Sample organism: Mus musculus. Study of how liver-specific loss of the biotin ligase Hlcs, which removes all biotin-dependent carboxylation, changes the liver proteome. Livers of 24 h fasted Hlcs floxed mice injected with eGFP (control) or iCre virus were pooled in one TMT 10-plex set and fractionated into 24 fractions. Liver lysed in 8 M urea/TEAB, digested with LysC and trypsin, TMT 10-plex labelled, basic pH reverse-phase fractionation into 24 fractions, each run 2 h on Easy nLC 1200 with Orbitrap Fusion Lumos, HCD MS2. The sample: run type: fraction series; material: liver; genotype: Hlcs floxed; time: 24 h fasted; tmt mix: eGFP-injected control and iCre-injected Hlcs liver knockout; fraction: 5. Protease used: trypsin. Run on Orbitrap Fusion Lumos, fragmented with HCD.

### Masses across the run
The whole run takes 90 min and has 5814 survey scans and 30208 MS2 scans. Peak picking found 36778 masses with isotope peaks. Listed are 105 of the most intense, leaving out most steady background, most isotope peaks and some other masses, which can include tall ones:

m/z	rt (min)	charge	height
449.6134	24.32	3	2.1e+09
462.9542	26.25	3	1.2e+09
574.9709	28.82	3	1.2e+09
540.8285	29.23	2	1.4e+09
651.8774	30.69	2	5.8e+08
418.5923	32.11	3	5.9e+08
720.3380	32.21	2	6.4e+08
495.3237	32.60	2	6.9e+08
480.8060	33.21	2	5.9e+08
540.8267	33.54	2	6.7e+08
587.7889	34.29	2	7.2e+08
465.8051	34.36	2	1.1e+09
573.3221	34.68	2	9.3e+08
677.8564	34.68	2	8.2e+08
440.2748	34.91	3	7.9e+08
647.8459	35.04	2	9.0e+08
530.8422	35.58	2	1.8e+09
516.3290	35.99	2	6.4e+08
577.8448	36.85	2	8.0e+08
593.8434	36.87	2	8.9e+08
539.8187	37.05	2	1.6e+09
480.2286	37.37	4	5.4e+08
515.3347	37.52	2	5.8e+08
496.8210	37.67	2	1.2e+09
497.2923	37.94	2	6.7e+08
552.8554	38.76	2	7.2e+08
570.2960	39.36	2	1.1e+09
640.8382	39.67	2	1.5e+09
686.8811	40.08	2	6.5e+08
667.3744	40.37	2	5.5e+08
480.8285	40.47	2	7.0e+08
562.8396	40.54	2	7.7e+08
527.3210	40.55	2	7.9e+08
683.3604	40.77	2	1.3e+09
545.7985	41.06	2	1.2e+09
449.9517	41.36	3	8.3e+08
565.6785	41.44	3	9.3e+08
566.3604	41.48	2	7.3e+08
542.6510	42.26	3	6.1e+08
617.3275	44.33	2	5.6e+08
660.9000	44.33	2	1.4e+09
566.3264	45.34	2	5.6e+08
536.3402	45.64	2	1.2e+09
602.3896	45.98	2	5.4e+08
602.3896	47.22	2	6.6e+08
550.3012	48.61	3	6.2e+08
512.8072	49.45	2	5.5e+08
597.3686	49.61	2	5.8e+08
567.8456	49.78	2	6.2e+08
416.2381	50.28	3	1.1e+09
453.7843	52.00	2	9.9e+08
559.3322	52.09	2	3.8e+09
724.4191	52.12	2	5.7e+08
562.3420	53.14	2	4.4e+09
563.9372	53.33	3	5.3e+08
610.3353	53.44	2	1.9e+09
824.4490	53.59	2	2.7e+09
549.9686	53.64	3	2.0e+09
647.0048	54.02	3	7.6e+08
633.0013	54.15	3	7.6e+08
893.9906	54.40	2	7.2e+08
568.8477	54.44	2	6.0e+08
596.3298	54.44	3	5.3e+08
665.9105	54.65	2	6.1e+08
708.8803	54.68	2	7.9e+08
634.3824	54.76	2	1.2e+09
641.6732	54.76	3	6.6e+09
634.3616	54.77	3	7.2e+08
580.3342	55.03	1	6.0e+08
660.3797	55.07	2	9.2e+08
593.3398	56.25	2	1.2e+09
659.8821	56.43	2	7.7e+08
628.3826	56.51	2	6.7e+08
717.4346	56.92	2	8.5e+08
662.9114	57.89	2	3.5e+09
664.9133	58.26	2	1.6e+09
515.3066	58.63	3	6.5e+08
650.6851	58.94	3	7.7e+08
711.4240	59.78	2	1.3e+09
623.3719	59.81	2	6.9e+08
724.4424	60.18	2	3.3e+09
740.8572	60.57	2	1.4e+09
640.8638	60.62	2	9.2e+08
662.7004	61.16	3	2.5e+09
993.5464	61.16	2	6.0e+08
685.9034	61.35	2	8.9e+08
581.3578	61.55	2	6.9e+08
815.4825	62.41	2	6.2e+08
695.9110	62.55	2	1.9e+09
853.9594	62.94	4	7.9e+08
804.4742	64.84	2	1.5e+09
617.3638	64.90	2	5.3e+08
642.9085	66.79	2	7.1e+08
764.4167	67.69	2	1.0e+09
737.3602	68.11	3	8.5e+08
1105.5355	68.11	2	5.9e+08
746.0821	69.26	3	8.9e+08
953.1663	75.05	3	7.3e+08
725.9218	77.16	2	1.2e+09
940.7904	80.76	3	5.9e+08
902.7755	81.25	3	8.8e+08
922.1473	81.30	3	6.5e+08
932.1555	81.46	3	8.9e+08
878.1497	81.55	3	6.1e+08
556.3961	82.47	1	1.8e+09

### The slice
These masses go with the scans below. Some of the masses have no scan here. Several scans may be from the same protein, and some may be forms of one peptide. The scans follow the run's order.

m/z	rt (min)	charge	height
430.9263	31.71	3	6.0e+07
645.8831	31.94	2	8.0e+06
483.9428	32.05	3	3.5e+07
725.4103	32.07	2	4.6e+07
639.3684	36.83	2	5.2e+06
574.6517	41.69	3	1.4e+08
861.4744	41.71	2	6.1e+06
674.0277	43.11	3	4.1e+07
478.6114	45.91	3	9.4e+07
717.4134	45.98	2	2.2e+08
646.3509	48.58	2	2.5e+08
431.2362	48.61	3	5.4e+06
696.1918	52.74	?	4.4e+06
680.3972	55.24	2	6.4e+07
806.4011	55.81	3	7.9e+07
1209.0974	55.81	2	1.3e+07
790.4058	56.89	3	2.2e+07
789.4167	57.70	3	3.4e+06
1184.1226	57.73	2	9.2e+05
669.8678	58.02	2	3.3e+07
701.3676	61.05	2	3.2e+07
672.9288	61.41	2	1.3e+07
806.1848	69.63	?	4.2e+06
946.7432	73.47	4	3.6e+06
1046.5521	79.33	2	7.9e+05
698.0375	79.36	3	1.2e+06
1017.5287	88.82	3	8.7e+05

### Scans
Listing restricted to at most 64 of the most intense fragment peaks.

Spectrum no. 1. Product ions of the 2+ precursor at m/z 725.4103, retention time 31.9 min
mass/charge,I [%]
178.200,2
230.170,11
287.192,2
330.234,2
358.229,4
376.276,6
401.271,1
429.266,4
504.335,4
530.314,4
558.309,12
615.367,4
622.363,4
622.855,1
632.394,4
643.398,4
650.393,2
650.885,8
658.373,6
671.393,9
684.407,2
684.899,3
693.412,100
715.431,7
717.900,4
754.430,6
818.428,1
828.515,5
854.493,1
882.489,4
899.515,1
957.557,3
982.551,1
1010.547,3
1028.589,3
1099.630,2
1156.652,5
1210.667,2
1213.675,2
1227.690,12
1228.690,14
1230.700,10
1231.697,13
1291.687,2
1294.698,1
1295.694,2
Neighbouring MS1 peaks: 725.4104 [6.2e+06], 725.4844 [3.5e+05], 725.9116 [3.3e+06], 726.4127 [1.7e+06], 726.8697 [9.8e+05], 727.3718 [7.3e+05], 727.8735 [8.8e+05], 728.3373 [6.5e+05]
Candidate: [TMT6plex]-GAAELM[Oxidation]QQK[TMT6plex]
Estimated confidence: 99%
Alternative assignments: none found
Interpreted peaks:
- p-CH4SO^2, 693.412
- b4, 558.309
- tag ion, 230.170
- b5, 671.393
- y4-CH4SO, 715.431
- y1, 376.276
- b6-CH4SO, 754.430
- y5-CH4SO, 828.515
- b7-CH4SO, 882.489
- y3, 632.394
- a5, 643.398
- y2, 504.335
- b3, 429.266
- a4, 530.314
- b2, 358.229
- y3-NH3, 615.367
- b8-CH4SO, 1010.547
- y7-CH4SO, 1028.589
- y6-CH4SO, 957.557
- b1, 287.192
- a2, 330.234
- y8-CH4SO, 1099.630
- a3, 401.271
- b6, 818.428

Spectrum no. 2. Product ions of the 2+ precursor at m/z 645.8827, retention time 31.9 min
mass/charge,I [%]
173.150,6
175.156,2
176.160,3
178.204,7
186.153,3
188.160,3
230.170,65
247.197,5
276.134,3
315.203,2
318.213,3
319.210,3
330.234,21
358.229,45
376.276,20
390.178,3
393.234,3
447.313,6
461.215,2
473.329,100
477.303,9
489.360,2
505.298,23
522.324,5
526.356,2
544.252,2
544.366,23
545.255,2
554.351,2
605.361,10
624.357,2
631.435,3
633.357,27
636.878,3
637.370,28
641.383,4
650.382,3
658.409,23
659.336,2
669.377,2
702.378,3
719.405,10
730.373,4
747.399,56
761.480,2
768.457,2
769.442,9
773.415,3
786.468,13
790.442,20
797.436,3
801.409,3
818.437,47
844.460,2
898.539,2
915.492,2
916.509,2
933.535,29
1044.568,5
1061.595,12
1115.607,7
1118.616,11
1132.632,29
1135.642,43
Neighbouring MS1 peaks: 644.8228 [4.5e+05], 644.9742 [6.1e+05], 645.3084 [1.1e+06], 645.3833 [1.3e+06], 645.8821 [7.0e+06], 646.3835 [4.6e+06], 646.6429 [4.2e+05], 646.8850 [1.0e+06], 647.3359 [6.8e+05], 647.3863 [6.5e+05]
Candidate: [TMT6plex]-QFQNAPK[TMT6plex]
Estimated confidence: 99%
Alternative assignments: none found
Interpreted peaks:
- y2, 473.329
- tag ion, 230.170
- b4, 747.399
- b5, 818.437
- b1, 358.229
- y6, 933.535
- p-NH3^2, 637.370
- b3, 633.357
- b2, 505.298
- y3, 544.366
- y4, 658.409
- a1, 330.234
- a5, 790.442
- y1, 376.276
- y5, 786.468
- a3, 605.361
- a4, 719.405
- a2, 477.303
- y5-NH3, 769.442
- b4-NH3, 730.373
- y4-NH3, 641.383
- b5-NH3, 801.409
- int. FQ, 276.134
- p-H2O^2, 636.878
- int. FQN, 390.178
- b6, 915.492
- y3-H2O, 526.356
- int. FQNA, 461.215
- y6-NH3, 916.509

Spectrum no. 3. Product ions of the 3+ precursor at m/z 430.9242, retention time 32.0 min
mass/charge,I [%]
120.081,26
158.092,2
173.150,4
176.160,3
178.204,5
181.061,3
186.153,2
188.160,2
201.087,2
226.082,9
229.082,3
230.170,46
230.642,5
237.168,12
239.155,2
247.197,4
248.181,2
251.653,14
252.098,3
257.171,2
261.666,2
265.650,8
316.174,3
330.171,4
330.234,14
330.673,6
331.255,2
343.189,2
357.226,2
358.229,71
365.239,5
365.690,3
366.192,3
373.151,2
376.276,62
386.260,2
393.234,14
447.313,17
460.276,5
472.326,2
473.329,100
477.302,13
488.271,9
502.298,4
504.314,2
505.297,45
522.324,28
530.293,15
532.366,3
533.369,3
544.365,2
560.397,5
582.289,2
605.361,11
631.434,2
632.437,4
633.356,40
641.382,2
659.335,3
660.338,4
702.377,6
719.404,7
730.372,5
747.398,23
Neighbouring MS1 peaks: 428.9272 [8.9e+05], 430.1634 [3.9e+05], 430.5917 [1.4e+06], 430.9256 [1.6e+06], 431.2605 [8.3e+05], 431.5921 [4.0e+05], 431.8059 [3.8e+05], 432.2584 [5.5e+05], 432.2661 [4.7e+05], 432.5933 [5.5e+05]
The same neutral mass as scan 2, at another charge and at about the same time. Recurring here: that scan's b1, b2, b3, b4, y1, y2 and y3.
Candidate: [TMT6plex]-QFQNAPK[TMT6plex]
Estimated confidence: 99%
Alternative assignments: none found
Interpreted peaks:
- y2, 473.329
- b1, 358.229
- y1, 376.276
- tag ion, 230.170
- b2, 505.297
- b3, 633.356
- Imm-F, 120.081
- b4, 747.398
- a1, 330.234
- a2, 477.302
- y2^2, 237.168
- a3, 605.361
- b2-NH3, 488.271
- a4, 719.404
- b4-NH3, 730.372
- y3, 544.365
- y4-NH3, 641.382

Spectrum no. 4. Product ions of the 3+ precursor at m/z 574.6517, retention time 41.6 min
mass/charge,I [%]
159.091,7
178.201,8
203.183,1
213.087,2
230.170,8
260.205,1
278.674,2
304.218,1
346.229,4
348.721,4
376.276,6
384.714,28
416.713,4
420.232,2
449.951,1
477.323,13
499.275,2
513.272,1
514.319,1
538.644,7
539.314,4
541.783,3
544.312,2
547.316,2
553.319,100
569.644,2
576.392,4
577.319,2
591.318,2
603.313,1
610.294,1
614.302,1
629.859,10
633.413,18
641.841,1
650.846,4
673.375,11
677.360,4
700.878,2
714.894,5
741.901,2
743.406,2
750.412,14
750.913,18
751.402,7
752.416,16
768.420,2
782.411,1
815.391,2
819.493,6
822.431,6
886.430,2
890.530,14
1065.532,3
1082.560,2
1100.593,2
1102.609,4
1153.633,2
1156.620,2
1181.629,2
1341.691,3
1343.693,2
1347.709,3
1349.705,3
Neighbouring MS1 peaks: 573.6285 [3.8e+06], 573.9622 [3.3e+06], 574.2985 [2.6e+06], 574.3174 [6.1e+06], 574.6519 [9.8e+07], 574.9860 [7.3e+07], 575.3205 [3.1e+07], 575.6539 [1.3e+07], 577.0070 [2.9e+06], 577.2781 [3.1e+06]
Candidate: [TMT6plex]-M[Oxidation]SRPDAWGVTK[TMT6plex]
Estimated confidence: 99%
Alternative assignments: none found
Interpreted peaks:
- p-CH4SO^3, 553.319
- y4, 633.413
- y6, 890.530
- y2, 477.323
- y10^2, 673.375
- y9^2, 629.859
- tag ion, 230.170
- Imm-W, 159.091
- y5, 819.493
- y1, 376.276
- b5^2, 416.713
- y8, 1102.609
- y3, 576.392
- b5-CH4SO, 768.420
- b9-CH4SO, 1181.629
- b5-NH3, 815.391
- b8-CH4SO, 1082.560
- b6-NH3, 886.430
- b3-NH3, 603.313

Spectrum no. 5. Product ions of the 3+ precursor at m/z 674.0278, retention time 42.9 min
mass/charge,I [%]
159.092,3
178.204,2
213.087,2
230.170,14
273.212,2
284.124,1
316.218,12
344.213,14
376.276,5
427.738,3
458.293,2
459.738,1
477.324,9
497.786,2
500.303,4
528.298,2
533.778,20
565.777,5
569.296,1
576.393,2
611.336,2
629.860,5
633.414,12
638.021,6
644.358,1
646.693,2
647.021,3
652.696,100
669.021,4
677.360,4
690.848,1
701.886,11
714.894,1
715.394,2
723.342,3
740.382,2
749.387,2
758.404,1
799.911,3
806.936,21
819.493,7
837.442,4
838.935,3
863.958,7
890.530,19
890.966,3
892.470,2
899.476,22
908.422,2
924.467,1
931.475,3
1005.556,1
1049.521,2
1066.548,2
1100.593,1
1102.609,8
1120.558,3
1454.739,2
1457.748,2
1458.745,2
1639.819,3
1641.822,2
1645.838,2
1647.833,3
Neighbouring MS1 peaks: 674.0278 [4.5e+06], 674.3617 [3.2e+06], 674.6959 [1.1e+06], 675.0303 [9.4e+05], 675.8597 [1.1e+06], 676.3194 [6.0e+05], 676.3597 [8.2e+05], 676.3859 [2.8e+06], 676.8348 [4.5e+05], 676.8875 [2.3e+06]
Against scan 4, this peptide measures about 298.13 Da heavier. Recurring here: that scan's y1, y2, y3, y4, y5, y6, y8 and y9^2. Moved by the same mass, divided by the ion's charge: scan 4's b5^2 to 565.777 (b8^2 here).
Candidate: [TMT6plex]-NPSM[Oxidation]SRPDAWGVTK[TMT6plex]
Estimated confidence: 99%
Alternative assignments: none found
Interpreted peaks:
- p-CH4SO^3, 652.696
- y13-CH4SO^2, 806.936
- y6, 890.530
- b1, 344.213
- tag ion, 230.170
- y4, 633.414
- a1, 316.218
- y2, 477.324
- y8, 1102.609
- y5, 819.493
- y1, 376.276
- y9^2, 629.860
- b8^2, 565.777
- a3, 500.303
- y13^2, 838.935
- Imm-W, 159.092
- y3, 576.393
- b3, 528.298
- b4-CH4SO, 611.336
- b8-CH4SO, 1066.548
- int. PDA, 284.124
- y7, 1005.556
- b6^2, 459.738

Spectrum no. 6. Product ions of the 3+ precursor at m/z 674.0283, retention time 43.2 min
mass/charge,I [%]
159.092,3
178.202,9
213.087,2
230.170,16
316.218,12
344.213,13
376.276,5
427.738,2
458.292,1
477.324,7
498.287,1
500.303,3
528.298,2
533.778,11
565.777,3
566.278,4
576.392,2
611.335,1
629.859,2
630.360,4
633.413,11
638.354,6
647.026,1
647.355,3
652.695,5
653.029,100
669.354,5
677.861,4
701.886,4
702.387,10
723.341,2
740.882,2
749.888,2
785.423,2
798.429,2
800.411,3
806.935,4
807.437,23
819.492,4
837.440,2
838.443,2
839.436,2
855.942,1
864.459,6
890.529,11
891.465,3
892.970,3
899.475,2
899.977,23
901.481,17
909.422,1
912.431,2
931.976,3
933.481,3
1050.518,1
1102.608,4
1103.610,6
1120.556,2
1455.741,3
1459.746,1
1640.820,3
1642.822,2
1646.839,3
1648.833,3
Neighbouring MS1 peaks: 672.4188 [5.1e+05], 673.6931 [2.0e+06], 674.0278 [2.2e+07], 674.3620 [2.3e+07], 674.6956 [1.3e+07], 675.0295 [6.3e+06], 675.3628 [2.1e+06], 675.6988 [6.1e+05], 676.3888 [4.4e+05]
The same precursor as scan 5 and at about the same time. Recurring here: that scan's y1, y2, y3, y4, y5, y6, y8 and y9^2.
Candidate: [TMT6plex]-NPSM[Oxidation]SRPDAWGVTK[TMT6plex]
Estimated confidence: 99%
Alternative assignments: none found
Interpreted peaks:
- tag ion, 230.170
- b1, 344.213
- a1, 316.218
- y4, 633.413
- y6, 890.529
- y2, 477.324
- y8 M+1, 1103.610
- y1, 376.276
- p-CH4SO^3, 652.695
- y5, 819.492
- y8, 1102.608
- b8^2 M+1, 566.278
- Imm-W, 159.092
- a3, 500.303
- b8^2, 565.777
- y9^2, 629.859
- y3, 576.392
- b3, 528.298
- b4-CH4SO, 611.335

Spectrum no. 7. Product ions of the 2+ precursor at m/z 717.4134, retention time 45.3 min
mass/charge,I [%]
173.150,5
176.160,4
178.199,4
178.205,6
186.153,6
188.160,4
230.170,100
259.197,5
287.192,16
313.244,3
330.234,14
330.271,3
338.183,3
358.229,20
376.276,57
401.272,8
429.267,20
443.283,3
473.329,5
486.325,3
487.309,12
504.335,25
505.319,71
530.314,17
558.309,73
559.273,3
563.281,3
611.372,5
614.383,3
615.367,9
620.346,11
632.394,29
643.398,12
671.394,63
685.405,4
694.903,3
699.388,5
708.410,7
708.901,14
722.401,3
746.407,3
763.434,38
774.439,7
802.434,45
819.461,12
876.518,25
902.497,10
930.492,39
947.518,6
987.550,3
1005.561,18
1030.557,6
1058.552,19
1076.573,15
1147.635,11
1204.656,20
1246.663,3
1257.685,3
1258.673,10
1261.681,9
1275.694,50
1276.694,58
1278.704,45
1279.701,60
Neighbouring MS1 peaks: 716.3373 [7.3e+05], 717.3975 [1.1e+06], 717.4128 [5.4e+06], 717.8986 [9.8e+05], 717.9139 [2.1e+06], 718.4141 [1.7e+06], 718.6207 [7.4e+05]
Compared with scan 1, this peptide measures about 15.99 Da lighter. Recurring here: that scan's b1, b2, b3, b4, b5, y1, y2 and y3. Moved by the same mass: scan 1's b6 to 802.434.
Candidate: [TMT6plex]-GAAELMQQK[TMT6plex]
Estimated confidence: 99%
Alternative assignments: none found
Interpreted peaks:
- tag ion, 230.170
- b4, 558.309
- b5, 671.394
- y1, 376.276
- b6, 802.434
- b7, 930.492
- y4, 763.434
- y3, 632.394
- y2, 504.335
- y5, 876.518
- b3, 429.267
- b2, 358.229
- b8, 1058.552
- y6, 1005.561
- a4, 530.314
- b1, 287.192
- a2, 330.234
- p-NH3^2, 708.901
- a5, 643.398
- y2-NH3, 487.309
- y8, 1147.635
- a7, 902.497
- y3-NH3, 615.367
- a3, 401.272
- a6, 774.439
- p-H2O^2, 708.410
- a8, 1030.557
- a1, 259.197
- y4-NH3, 746.407
- y2-H2O, 486.325
- y6-H2O, 987.550
- y3-H2O, 614.383

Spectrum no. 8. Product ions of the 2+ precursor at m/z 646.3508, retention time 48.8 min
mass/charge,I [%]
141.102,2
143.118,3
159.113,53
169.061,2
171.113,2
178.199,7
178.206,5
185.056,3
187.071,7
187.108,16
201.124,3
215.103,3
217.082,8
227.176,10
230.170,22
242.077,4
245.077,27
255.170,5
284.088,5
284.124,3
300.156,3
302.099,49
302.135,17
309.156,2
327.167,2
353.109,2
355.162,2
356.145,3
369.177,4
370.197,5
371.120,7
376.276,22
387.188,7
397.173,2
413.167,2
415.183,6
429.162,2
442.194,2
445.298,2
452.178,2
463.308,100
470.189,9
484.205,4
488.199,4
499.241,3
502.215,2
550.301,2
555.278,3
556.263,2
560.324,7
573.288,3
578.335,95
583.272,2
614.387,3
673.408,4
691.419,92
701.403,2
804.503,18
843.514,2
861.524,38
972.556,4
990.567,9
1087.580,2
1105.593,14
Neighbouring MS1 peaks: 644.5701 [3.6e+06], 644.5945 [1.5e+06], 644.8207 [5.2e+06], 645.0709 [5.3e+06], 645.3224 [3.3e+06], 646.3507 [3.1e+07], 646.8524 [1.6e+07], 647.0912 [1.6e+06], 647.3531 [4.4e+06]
Candidate: SVDEGLLDSK[TMT6plex]
Estimated confidence: 99%
Alternative assignments: none found
Interpreted peaks:
- y2, 463.308
- y3, 578.335
- y4, 691.419
- a2, 159.113
- int. DEG, 302.099
- y6, 861.524
- int. DE, 245.077
- y1, 376.276
- tag ion, 230.170
- y5, 804.503
- b3, 302.135
- b2, 187.108
- y8, 1105.593
- int. LL, 227.176
- b5-H2O, 470.189
- y7, 990.567
- int. DE-CO, 217.082
- y3-H2O, 560.324
- int. EG, 187.071
- int. DEGL, 415.183
- int. DEG-H2O, 284.088
- y4-H2O, 673.408
- b5, 488.199
- y7-H2O, 972.556
- int. VD, 215.103
- b3-H2O, 284.124
- int. GL-CO, 143.118
- int. EGL, 300.156
- y2-H2O, 445.298
- b6-H2O, 583.272
- y6-H2O, 843.514
- int. EG-H2O, 169.061
- int. GL, 171.113
- b4-H2O, 413.167
- y8-H2O, 1087.580

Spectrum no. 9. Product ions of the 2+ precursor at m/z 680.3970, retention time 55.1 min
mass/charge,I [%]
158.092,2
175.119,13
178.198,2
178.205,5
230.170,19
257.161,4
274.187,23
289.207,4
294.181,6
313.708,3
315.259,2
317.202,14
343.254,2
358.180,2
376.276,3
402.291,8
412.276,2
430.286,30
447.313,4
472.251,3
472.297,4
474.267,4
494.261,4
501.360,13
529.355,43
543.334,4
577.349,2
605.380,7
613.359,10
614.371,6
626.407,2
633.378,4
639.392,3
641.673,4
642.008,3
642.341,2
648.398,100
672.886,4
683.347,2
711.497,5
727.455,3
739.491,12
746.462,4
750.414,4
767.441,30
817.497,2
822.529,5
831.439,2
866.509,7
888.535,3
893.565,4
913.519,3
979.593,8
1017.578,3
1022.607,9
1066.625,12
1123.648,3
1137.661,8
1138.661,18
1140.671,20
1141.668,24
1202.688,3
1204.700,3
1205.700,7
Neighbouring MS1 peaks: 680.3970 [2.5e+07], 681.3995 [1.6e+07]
Candidate: [TMT6plex]-SLVPLM[Oxidation]AEVR
Estimated confidence: 99%
Alternative assignments: none found
Interpreted peaks:
- p-CH4SO^2, 648.398
- b3, 529.355
- y7-CH4SO, 767.441
- b2, 430.286
- y2, 274.187
- tag ion, 230.170
- b1, 317.202
- y1, 175.119
- a3, 501.360
- b5, 739.491
- b8-CH4SO, 1022.607
- y9-CH4SO, 979.593
- a2, 402.291
- y8-CH4SO, 866.509
- b6-CH4SO, 822.529
- a5, 711.497
- y2-NH3, 257.161
- a1, 289.207
- y4, 474.267
- b7-CH4SO, 893.565
- y1-NH3, 158.092
- b2-H2O, 412.276
- y7, 831.439
- int. PLM[Oxidation], 358.180
- b4, 626.407

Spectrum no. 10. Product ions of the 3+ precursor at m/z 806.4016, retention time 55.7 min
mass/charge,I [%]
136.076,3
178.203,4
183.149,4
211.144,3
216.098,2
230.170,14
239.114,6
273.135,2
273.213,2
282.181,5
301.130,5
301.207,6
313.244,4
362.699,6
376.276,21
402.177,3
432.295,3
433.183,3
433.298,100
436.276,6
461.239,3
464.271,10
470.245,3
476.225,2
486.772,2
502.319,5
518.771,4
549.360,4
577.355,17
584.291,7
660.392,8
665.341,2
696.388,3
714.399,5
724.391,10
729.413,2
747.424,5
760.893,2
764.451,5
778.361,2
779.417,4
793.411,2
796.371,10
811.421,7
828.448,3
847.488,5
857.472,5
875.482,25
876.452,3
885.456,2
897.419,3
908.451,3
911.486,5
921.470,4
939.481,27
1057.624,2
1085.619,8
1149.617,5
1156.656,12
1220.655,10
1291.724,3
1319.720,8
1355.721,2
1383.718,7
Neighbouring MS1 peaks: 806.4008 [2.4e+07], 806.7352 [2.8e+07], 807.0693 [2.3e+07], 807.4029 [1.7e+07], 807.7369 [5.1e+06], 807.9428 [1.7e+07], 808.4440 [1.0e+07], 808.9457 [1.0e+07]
Candidate: [TMT6plex]-AYLM[Oxidation]SQPLAYHTPDC[Trioxidation]GK[TMT6plex]
Estimated confidence: 90%
Alternative assignments: none found
Interpreted peaks:
- y2, 433.298
- b6, 939.481
- b6-CH4SO, 875.482
- y1, 376.276
- b3, 577.355
- tag ion, 230.170
- b9-CH4SO, 1156.656
- b4, 724.391
- b2, 464.271
- y5, 796.371
- b9, 1220.655
- b8-CH4SO, 1085.619
- b4-CH4SO, 660.392
- b10-CH4SO, 1319.720
- b5, 811.421
- y3, 584.291
- b10, 1383.718
- int. HT, 239.114
- a2, 436.276
- b1, 301.207
- b8, 1149.617
- int. PLA, 282.181
- int. YH, 301.130
- b5-CH4SO, 747.424
- a6, 911.486
- int. PL-CO, 183.149
- a3, 549.360
- b6-H2O, 921.470
- int. PL, 211.144
- Imm-Y, 136.076
- int. YHT, 402.177
- y6, 897.419
- b14-H2O^2, 908.451
- int. YH-CO, 273.135
- y5-H2O, 778.361
- b11^2, 760.893
- a10, 1355.721
- b5-H2O, 793.411
- a1, 273.213
- int. SQ, 216.098

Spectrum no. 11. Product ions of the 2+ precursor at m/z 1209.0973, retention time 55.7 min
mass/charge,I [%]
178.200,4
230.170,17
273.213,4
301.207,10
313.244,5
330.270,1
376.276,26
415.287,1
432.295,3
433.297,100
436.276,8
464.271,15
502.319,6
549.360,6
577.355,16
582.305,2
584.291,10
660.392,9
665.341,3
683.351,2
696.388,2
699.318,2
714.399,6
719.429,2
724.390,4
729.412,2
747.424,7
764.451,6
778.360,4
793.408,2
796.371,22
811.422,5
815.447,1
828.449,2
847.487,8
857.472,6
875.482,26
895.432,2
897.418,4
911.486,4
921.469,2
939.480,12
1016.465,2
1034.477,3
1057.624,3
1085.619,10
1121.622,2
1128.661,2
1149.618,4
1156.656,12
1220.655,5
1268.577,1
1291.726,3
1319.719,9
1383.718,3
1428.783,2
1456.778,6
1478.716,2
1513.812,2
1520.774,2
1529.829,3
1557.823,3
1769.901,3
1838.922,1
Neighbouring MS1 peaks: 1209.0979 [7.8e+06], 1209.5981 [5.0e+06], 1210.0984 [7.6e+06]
Same neutral mass as scan 10, at another charge and at about the same time. Recurring here: that scan's b8, b9, b10, y1, y2, y3, y5 and y6.
Candidate: [TMT6plex]-AYLM[Oxidation]SQPLAYHTPDC[Trioxidation]GK[TMT6plex]
Estimated confidence: 90%
Alternative assignments: none found
Interpreted peaks:
- y2, 433.297
- y1, 376.276
- b6-CH4SO, 875.482
- y5, 796.371
- tag ion, 230.170
- b3, 577.355
- b2, 464.271
- b9-CH4SO, 1156.656
- b6, 939.480
- y3, 584.291
- b8-CH4SO, 1085.619
- b1, 301.207
- b4-CH4SO, 660.392
- b10-CH4SO, 1319.719
- a2, 436.276
- b5-CH4SO, 747.424
- b11-CH4SO, 1456.778
- a3, 549.360
- b9, 1220.655
- b5, 811.422
- b8, 1149.618
- a6, 911.486
- y6, 897.418
- b4, 724.390
- a1, 273.213
- y5-H2O, 778.360
- b12-CH4SO, 1557.823
- b14-CH4SO, 1769.901
- b10, 1383.718
- y7, 1034.477
- y7-H2O, 1016.465
- b6-H2O, 921.469
- a8, 1121.622
- y11, 1478.716
- int. PLAYHT, 683.351
- int. PLAYH, 582.305
- b11, 1520.774
- y4, 699.318
- b5-H2O, 793.408
- y2-H2O, 415.287
- y9, 1268.577

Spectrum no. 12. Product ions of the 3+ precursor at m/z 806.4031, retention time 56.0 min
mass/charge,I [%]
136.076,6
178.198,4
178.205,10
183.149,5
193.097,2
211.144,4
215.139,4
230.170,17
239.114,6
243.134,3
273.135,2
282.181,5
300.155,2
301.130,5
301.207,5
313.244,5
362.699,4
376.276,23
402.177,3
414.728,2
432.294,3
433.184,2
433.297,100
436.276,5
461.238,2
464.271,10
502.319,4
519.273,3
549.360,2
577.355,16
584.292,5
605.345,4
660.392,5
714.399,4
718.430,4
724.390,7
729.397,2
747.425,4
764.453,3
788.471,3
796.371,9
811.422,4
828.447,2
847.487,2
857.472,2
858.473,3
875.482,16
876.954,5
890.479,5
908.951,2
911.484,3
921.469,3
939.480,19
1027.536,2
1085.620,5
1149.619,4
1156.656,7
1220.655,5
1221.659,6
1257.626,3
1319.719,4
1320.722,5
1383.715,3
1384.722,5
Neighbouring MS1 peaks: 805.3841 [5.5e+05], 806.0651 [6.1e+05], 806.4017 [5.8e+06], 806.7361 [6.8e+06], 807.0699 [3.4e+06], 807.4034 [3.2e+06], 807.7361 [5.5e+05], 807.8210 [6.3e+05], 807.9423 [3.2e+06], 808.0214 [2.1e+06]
Same precursor as scan 10 and at about the same time. The peaks in common include scan 10's b6, b8, b9, b10, y1, y2, y3 and y5.
Candidate: [TMT6plex]-AYLM[Oxidation]SQPLAYHTPDC[Trioxidation]GK[TMT6plex]
Estimated confidence: 90%
Alternative assignments: none found
Interpreted peaks:
- y2, 433.297
- y1, 376.276
- b6, 939.480
- tag ion, 230.170
- b6-CH4SO, 875.482
- b3, 577.355
- b2, 464.271
- y5, 796.371
- b4, 724.390
- b9-CH4SO, 1156.656
- Imm-Y, 136.076
- b9 M+1, 1221.659
- int. HT, 239.114
- b10-CH4SO M+1, 1320.722
- int. PL-CO, 183.149
- b9, 1220.655
- int. YH, 301.130
- b10 M+1, 1384.722
- b4-CH4SO, 660.392
- y3, 584.292
- b1, 301.207
- int. PLA, 282.181
- a2, 436.276
- b8-CH4SO, 1085.620
- b5-CH4SO, 747.425
- b5, 811.422
- int. PL, 211.144
- b8, 1149.619
- b10-CH4SO, 1319.719
- b10, 1383.715
- int. YHT, 402.177
- a6, 911.484
- b6-H2O, 921.469
- int. YH-CO, 273.135
- a3, 549.360
- b14-NH3^2, 908.951

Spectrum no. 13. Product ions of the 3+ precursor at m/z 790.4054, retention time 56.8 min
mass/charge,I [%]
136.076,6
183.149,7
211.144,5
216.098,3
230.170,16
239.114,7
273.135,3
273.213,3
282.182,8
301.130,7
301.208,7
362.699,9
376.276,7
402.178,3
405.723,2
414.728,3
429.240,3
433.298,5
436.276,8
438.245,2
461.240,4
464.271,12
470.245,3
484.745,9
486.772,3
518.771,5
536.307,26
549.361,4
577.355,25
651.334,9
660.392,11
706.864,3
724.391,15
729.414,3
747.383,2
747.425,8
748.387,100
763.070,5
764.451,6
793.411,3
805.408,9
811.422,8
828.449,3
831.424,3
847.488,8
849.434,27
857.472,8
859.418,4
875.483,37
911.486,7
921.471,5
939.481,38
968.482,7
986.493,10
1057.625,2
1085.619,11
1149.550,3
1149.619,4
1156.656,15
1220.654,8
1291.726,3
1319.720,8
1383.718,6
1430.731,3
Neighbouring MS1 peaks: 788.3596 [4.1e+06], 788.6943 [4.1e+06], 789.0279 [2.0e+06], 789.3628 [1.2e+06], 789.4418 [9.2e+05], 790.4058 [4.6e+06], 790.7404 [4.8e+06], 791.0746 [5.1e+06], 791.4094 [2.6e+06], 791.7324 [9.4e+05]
Against scan 11, the neutral mass is about 47.99 Da lighter. Shared peaks include scan 11's b4, b5, b6, b8, b9, b10, y1 and y2. Shifted by that mass: scan 11's y3 to 536.307, y4 to 651.334, y5 to 748.387, y6 to 849.434, y7 to 986.493.
Candidate: [TMT6plex]-AYLM[Oxidation]SQPLAYHTPDCGK[TMT6plex]
Estimated confidence: 99%
Alternative assignments: none found
Interpreted peaks:
- y5, 748.387
- b6, 939.481
- b6-CH4SO, 875.483
- y6, 849.434
- y3, 536.307
- b3, 577.355
- tag ion, 230.170
- b4, 724.391
- b9-CH4SO, 1156.656
- b2, 464.271
- b4-CH4SO, 660.392
- b8-CH4SO, 1085.619
- y7, 986.493
- y7-H2O^2, 484.745
- y4, 651.334
- b10-CH4SO, 1319.720
- a2, 436.276
- b5, 811.422
- b5-CH4SO, 747.425
- b9, 1220.654
- int. PLA, 282.182
- int. HT, 239.114
- int. PL-CO, 183.149
- b1, 301.208
- y7-H2O, 968.482
- int. YH, 301.130
- y1, 376.276
- a6, 911.486
- Imm-Y, 136.076
- b10, 1383.718
- y2, 433.298
- int. PL, 211.144
- b6-H2O, 921.471
- a3, 549.361
- b8, 1149.619
- y11-H2O^2, 706.864
- y6-H2O, 831.424
- int. SQ, 216.098
- int. YH-CO, 273.135
- y8, 1149.550
- a1, 273.213
- y11, 1430.731
- b5-H2O, 793.411
- int. YHT, 402.178

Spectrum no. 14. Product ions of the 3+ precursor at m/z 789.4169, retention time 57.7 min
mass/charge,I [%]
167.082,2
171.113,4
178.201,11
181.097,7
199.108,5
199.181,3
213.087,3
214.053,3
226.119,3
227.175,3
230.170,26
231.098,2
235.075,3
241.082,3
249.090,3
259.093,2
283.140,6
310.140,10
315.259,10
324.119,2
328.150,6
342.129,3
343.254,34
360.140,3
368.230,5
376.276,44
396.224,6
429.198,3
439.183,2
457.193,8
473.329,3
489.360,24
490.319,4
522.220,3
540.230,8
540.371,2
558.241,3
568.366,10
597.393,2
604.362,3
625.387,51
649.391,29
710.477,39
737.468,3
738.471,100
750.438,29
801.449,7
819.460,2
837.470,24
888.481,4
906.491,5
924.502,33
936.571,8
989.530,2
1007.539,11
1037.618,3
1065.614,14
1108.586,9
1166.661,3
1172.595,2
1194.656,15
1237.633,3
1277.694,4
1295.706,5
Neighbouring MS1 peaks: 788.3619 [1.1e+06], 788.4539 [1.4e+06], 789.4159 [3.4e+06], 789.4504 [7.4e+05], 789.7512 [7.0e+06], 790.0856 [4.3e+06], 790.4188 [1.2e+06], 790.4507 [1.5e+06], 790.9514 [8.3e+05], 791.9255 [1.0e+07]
Candidate: [TMT6plex]-LPQGLPTEETM[Oxidation]SSTC[Carbamidomethyl]LK[TMT6plex]
Estimated confidence: 99%
Alternative assignments: none found
Interpreted peaks:
- b5, 738.471
- b4, 625.387
- y1, 376.276
- a5, 710.477
- b1, 343.254
- y6, 924.502
- y4, 750.438
- y3, 649.391
- tag ion, 230.170
- y5, 837.470
- y2, 489.360
- b9, 1194.656
- b8, 1065.614
- y7-CH4SO, 1007.539
- b3, 568.366
- a1, 315.259
- int. PTE-H2O, 310.140
- y8-CH4SO, 1108.586
- int. PTEE, 457.193
- b7, 936.571
- int. PT-H2O, 181.097
- int. PTE, 328.150
- int. PQG, 283.140
- int. PQGL, 396.224
- y6-H2O, 906.491
- int. PT, 199.108
- b10, 1295.706
- int. GL, 171.113
- b10-H2O, 1277.694
- int. TM[Oxidation], 249.090
- a9, 1166.661
- y9-CH4SO, 1237.633
- int. M[Oxidation]S, 235.075
- int. TE-H2O, 213.087
- a8, 1037.618
- int. PQ, 226.119
- int. TEE, 360.140
- int. PTEET, 558.241
- int. EE-H2O, 241.082
- int. TEE-H2O, 342.129
- y5-H2O, 819.460
- a3, 540.371
- int. EE, 259.093
- a4, 597.393
- int. TE, 231.098
- y8, 1172.595

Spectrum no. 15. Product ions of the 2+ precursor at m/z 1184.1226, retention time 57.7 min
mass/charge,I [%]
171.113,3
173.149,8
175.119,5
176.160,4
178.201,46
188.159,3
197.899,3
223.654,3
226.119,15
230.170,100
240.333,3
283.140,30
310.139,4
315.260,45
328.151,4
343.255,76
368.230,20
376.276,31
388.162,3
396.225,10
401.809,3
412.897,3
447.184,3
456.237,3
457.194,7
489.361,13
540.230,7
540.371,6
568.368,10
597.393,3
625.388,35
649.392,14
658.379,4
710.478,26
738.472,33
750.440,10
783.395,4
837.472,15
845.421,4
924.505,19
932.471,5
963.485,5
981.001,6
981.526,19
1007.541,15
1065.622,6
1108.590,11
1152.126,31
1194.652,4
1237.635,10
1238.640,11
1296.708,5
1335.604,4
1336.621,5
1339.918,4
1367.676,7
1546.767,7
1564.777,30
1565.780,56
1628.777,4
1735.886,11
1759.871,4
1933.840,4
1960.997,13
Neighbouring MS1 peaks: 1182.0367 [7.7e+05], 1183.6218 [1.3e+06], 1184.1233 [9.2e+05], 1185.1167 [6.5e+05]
Candidate: [TMT6plex]-LPQGLPTEETM[Oxidation]SSTC[Carbamidomethyl]LK[TMT6plex] at M+1
Estimated confidence: 99%
Alternative assignments: none found
Interpreted peaks:
- tag ion, 230.170
- b1, 343.255
- y12-CH4SO M+1, 1565.780
- a1, 315.260
- b4, 625.388
- b5, 738.472
- y1, 376.276
- int. PQG, 283.140
- y12-CH4SO, 1564.777
- a5, 710.478
- y6, 924.505
- y7-CH4SO, 1007.541
- y5, 837.472
- y3, 649.392
- y2, 489.361
- y8-CH4SO, 1108.590
- y9-CH4SO M+1, 1238.640
- b3, 568.368
- int. PQGL, 396.225
- y4, 750.440
- y9-CH4SO, 1237.635
- int. PTEE, 457.194
- b8, 1065.622
- a3, 540.371
- int. PTE, 328.151
- y12, 1628.777
- b9, 1194.652
- int. PTE-H2O, 310.139
- a4, 597.393

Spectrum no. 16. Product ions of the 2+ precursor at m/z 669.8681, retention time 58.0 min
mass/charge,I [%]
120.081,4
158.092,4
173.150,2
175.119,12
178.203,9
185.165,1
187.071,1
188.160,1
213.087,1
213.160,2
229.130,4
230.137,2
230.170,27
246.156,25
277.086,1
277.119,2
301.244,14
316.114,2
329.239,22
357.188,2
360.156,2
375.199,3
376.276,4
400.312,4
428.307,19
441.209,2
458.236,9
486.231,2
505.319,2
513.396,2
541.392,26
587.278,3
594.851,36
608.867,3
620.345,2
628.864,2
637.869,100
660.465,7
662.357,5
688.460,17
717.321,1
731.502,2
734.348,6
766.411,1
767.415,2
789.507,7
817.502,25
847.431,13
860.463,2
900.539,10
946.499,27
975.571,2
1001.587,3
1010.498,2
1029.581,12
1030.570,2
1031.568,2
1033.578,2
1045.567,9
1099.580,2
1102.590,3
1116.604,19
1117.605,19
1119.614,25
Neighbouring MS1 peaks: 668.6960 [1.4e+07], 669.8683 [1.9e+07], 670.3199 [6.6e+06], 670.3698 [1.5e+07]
Candidate: [TMT6plex]-VVLFEM[Oxidation]EAR
Estimated confidence: 99%
Alternative assignments: none found
Interpreted peaks:
- p-CH4SO^2, 637.869
- tag ion, 230.170
- y8-CH4SO, 946.499
- b3, 541.392
- y2, 246.156
- b5, 817.502
- b1, 329.239
- b2, 428.307
- b4, 688.460
- a1, 301.244
- y7-CH4SO, 847.431
- y1, 175.119
- b7-CH4SO, 1029.581
- b6-CH4SO, 900.539
- y4-CH4SO, 458.236
- a4, 660.465
- a5, 789.507
- y6-CH4SO, 734.348
- y1-NH3, 158.092
- Imm-F, 120.081
- y2-NH3, 229.130
- a2, 400.312
- y3, 375.199
- y5-CH4SO, 587.278
- a3, 513.396
- y3-H2O, 357.188
- y8, 1010.498

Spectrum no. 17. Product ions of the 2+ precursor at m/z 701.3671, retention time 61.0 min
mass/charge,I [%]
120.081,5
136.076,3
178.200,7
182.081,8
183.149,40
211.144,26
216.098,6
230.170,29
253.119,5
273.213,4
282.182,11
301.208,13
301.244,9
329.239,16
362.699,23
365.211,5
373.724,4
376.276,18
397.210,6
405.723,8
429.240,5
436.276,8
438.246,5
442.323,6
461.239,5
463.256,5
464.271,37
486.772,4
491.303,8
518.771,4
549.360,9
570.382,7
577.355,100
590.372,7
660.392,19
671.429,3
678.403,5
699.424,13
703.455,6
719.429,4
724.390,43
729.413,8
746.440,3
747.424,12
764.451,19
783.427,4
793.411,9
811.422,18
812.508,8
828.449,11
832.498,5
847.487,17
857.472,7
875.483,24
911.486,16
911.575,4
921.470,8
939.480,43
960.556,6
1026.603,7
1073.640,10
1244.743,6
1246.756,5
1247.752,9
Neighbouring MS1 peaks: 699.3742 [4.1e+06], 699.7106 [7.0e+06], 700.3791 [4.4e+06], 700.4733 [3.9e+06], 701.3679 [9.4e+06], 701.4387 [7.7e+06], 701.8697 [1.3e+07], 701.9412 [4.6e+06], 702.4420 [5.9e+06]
Relative to scan 13, the neutral mass is about 967.47 Da lighter. Shared peaks include scan 13's b1, b2, b3, b4, b5 and b6. Moved by the same mass: scan 13's y8 to 182.081 (y1 here), y11 to 463.256 (y4 here).
Candidate: [TMT6plex]-AYLM[Oxidation]SQPLAY
Estimated confidence: 99%
Alternative assignments: none found
Interpreted peaks:
- b3, 577.355
- b4, 724.390
- b6, 939.480
- b2, 464.271
- tag ion, 230.170
- b6-CH4SO, 875.483
- b4-CH4SO, 660.392
- b5, 811.422
- a6, 911.486
- b1, 301.208
- b5-CH4SO, 747.424
- int. PLA, 282.182
- b5-H2O, 793.411
- a3, 549.360
- b6-H2O, 921.470
- a2, 436.276
- y1, 182.081
- y2, 253.119
- y4, 463.256
- a5, 783.427
- a1, 273.213
- Imm-Y, 136.076

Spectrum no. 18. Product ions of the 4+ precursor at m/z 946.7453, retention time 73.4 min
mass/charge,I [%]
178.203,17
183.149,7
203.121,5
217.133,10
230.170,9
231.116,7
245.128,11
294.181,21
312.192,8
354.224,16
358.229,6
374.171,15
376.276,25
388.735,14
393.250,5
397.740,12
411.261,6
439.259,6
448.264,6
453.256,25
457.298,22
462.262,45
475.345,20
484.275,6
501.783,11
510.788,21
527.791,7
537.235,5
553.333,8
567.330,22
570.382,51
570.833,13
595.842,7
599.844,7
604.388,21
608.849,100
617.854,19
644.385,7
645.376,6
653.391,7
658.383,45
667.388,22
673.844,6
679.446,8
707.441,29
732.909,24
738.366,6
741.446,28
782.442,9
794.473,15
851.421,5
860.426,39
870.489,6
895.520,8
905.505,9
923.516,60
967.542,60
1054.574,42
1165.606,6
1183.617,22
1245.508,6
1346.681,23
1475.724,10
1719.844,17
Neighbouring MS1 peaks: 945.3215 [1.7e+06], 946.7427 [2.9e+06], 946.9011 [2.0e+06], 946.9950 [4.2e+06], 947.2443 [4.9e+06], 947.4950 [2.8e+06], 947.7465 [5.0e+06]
Candidate: [TMT6plex]-GAVLHSEPLTVMVLTATDPFEYESPEHEVK[TMT6plex]
Estimated confidence: 99%
Alternative assignments: none found
Interpreted peaks:
- b10-H2O^2, 608.849
- b7, 923.516
- y6, 967.542
- b4, 570.382
- b11-H2O^2, 658.383
- b7^2, 462.262
- y7, 1054.574
- y12^2, 860.426
- b5, 707.441
- y4, 741.446
- y1, 376.276
- b7-H2O^2, 453.256
- b12^2, 732.909
- y9, 1346.681
- b11^2, 667.388
- b3, 457.298
- b9^2, 567.330
- y8, 1183.617
- y3, 604.388
- b8^2, 510.788
- y3-NH3^2, 294.181
- y2, 475.345
- b10^2, 617.854
- y12, 1719.844
- b5^2, 354.224
- b6, 794.473
- int. PFE, 374.171
- b6-H2O^2, 388.735
- b6^2, 397.740
- int. PF, 245.128
- b8-H2O^2, 501.783
- int. PF-CO, 217.133
- y10, 1475.724
- b7-H2O, 905.505
- b13^2, 782.442
- tag ion, 230.170
- a7, 895.520
- int. PLT, 312.192
- a5, 679.446
- int. VM, 231.116
- y7^2, 527.791
- y8-H2O, 1165.606
- y10^2, 738.366
- y5, 870.489
- int. PLTV, 411.261
- y9^2, 673.844
- b2, 358.229
- y6^2, 484.275
- int. VM-CO, 203.121
- y12-H2O^2, 851.421
- int. PFEY, 537.235

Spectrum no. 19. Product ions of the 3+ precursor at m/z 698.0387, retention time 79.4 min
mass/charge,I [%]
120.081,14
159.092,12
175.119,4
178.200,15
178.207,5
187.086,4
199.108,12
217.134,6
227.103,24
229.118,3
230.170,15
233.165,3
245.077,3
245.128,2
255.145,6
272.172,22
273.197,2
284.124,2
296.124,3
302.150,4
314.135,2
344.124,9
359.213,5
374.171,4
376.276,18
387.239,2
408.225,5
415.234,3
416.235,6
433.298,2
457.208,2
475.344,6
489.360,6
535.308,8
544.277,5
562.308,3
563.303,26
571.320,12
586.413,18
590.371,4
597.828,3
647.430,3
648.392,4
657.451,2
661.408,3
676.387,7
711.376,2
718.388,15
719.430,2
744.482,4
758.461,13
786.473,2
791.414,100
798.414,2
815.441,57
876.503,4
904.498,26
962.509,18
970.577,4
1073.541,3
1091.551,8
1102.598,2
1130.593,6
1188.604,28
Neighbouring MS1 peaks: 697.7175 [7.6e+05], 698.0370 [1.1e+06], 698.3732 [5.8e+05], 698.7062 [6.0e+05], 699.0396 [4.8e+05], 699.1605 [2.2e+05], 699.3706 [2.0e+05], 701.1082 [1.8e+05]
Candidate: [TMT6plex]-Q[Deamidated]GFIDLPEFPFGLEPR
Estimated confidence: 99%
Alternative assignments: none found
Interpreted peaks:
- b5, 791.414
- y7, 815.441
- y10, 1188.604
- b3, 563.303
- b6, 904.498
- int. PE, 227.103
- y2, 272.172
- y8, 962.509
- y6, 718.388
- tag ion, 230.170
- Imm-F, 120.081
- y5, 571.320
- int. PE-CO, 199.108
- a3, 535.308
- y9, 1091.551
- b4, 676.387
- b8, 1130.593
- b2, 416.235
- y2-NH3, 255.145
- int. FP-CO, 217.134
- int. PFGLE, 544.277
- b1, 359.213
- y7^2, 408.225
- a4, 648.392
- y1, 175.119
- a6, 876.503
- int. PEF, 374.171
- int. PFG, 302.150
- int. ID, 229.118
- y9-H2O, 1073.541
- int. PFGL, 415.234
- int. FP, 245.128
- y7-NH3, 798.414
- a8, 1102.598

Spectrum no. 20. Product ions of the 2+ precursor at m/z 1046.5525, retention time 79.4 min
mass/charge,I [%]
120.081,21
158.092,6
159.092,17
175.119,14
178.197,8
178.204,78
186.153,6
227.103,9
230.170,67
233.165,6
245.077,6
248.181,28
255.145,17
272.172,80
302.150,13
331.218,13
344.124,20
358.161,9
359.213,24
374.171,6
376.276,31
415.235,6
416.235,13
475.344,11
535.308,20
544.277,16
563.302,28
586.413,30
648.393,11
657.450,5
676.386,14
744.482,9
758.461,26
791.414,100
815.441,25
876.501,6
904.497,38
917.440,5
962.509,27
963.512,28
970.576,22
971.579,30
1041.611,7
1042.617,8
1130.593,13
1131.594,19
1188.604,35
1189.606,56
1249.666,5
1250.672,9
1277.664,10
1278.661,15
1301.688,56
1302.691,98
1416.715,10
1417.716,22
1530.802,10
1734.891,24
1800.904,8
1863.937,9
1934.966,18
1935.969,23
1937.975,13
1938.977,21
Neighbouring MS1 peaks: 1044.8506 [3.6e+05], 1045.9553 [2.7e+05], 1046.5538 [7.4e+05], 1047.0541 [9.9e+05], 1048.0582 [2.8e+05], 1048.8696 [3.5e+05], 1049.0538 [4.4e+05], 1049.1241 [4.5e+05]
Same neutral mass as scan 19, at another charge and at about the same time. The peaks in common include scan 19's b5, b6, b8, y1, y2, y7, y8 and y10.
Candidate: [TMT6plex]-Q[Deamidated]GFIDLPEFPFGLEPR
Estimated confidence: 99%
Alternative assignments: none found
Interpreted peaks:
- b5, 791.414
- y2, 272.172
- tag ion, 230.170
- y11, 1301.688
- b6, 904.497
- y10, 1188.604
- b3, 563.302
- y8 M+1, 963.512
- y8, 962.509
- y7, 815.441
- b1, 359.213
- Imm-F, 120.081
- a3, 535.308
- b8 M+1, 1131.594
- y2-NH3, 255.145
- int. PFGLE, 544.277
- b9 M+1, 1278.661
- b4, 676.386
- y1, 175.119
- int. PFG, 302.150
- b8, 1130.593
- b2, 416.235
- a1, 331.218
- a4, 648.393
- y12, 1416.715
- b9, 1277.664
- a6, 876.501
- int. PFGL, 415.235
- y1-NH3, 158.092
- int. PEF, 374.171
- a9, 1249.666

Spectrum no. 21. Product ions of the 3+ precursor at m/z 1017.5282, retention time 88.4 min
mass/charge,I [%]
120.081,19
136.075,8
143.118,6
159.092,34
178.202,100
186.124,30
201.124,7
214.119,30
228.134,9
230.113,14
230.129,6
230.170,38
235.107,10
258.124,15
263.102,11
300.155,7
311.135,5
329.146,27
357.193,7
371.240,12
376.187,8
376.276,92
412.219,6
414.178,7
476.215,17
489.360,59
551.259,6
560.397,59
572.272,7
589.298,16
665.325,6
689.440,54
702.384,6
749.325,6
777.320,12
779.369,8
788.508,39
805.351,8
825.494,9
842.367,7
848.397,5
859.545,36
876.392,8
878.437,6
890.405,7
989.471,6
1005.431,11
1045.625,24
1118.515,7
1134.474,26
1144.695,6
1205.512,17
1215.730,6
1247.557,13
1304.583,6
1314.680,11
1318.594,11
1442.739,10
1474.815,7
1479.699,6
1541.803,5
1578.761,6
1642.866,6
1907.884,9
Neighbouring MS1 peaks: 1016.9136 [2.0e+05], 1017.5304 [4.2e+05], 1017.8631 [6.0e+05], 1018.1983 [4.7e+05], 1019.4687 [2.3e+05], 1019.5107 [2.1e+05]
Candidate: NVDFLIAEYFEHVEEAVWAVEALK[TMT6plex]
Estimated confidence: 99%
Alternative assignments: none found
Interpreted peaks:
- y1, 376.276
- y3, 560.397
- y2, 489.360
- y4, 689.440
- y5, 788.508
- tag ion, 230.170
- y6, 859.545
- Imm-W, 159.092
- a2, 186.124
- b2, 214.119
- b3, 329.146
- y7, 1045.625
- Imm-F, 120.081
- b4, 476.215
- b5, 589.298
- int. WA, 258.124
- int. DF, 263.102
- int. DF-CO, 235.107
- Imm-Y, 136.075
- int. DFL, 376.187
- int. FEH, 414.178
- int. AVW, 357.193
- int. EAV, 300.155
- b5-NH3, 572.272
- y8, 1144.695
- b6, 702.384
- int. WA-CO, 230.129
- y9, 1215.730
- b3-H2O, 311.135

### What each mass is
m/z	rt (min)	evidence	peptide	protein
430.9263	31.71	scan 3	[TMT6plex]-QFQNAPK[TMT6plex]	Cpne3
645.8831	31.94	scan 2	[TMT6plex]-QFQNAPK[TMT6plex]	Cpne3
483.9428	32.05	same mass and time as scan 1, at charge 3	[TMT6plex]-GAAELM[Oxidation]QQK[TMT6plex]	Bhmt
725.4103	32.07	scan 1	[TMT6plex]-GAAELM[Oxidation]QQK[TMT6plex]	Bhmt
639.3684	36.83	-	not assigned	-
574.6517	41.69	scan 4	[TMT6plex]-M[Oxidation]SRPDAWGVTK[TMT6plex]	Bhmt
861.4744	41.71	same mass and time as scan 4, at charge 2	[TMT6plex]-M[Oxidation]SRPDAWGVTK[TMT6plex]	Bhmt
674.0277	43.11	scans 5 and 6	[TMT6plex]-NPSM[Oxidation]SRPDAWGVTK[TMT6plex]	Bhmt
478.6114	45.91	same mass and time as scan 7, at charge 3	[TMT6plex]-GAAELMQQK[TMT6plex]	Bhmt
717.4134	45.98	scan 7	[TMT6plex]-GAAELMQQK[TMT6plex]	Bhmt
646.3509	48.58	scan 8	SVDEGLLDSK[TMT6plex]	Agmat
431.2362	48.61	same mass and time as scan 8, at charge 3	SVDEGLLDSK[TMT6plex]	Agmat
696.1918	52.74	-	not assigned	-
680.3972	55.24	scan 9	[TMT6plex]-SLVPLM[Oxidation]AEVR	Agmat
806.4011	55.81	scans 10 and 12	[TMT6plex]-AYLM[Oxidation]SQPLAYHTPDC[Trioxidation]GK[TMT6plex]	Bhmt
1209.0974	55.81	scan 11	[TMT6plex]-AYLM[Oxidation]SQPLAYHTPDC[Trioxidation]GK[TMT6plex]	Bhmt
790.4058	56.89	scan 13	[TMT6plex]-AYLM[Oxidation]SQPLAYHTPDCGK[TMT6plex]	Bhmt
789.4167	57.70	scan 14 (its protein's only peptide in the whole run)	[TMT6plex]-LPQGLPTEETM[Oxidation]SSTC[Carbamidomethyl]LK[TMT6plex]	Mrpl30 (rests on one peptide)
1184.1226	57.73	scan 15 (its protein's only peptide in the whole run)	[TMT6plex]-LPQGLPTEETM[Oxidation]SSTC[Carbamidomethyl]LK[TMT6plex] at M+1	Mrpl30 (rests on one peptide)
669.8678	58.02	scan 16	[TMT6plex]-VVLFEM[Oxidation]EAR	Cpne3
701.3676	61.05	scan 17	[TMT6plex]-AYLM[Oxidation]SQPLAY	Bhmt
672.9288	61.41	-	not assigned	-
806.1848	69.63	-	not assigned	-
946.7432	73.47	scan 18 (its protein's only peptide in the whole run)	[TMT6plex]-GAVLHSEPLTVMVLTATDPFEYESPEHEVK[TMT6plex]	Mndal (or a close relative) (rests on one peptide)
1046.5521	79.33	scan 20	[TMT6plex]-Q[Deamidated]GFIDLPEFPFGLEPR	Bhmt
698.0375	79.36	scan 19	[TMT6plex]-Q[Deamidated]GFIDLPEFPFGLEPR	Bhmt
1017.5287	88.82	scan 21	NVDFLIAEYFEHVEEAVWAVEALK[TMT6plex]	Bhmt

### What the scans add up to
- Scans 1, 4, 5, 6, 7, 10, 11, 12, 13, 17, 19, 20 and 21: 7 peptides of Betaine--homocysteine S-methyltransferase 1 (Bhmt, O35490). These scans cover residues 152-175, 242-274 and 364-386 of its 407 residues.
- Scans 2, 3 and 16: 2 peptides of Copine-3 (Cpne3, Q8BT60). These scans cover residues 140-148 and 494-500 of its 533 residues.
- Scans 8 and 9: 2 peptides of Guanidino acid hydrolase, mitochondrial (Agmat, A2AS89). These scans cover residues 214-223 and 260-269 of its 358 residues.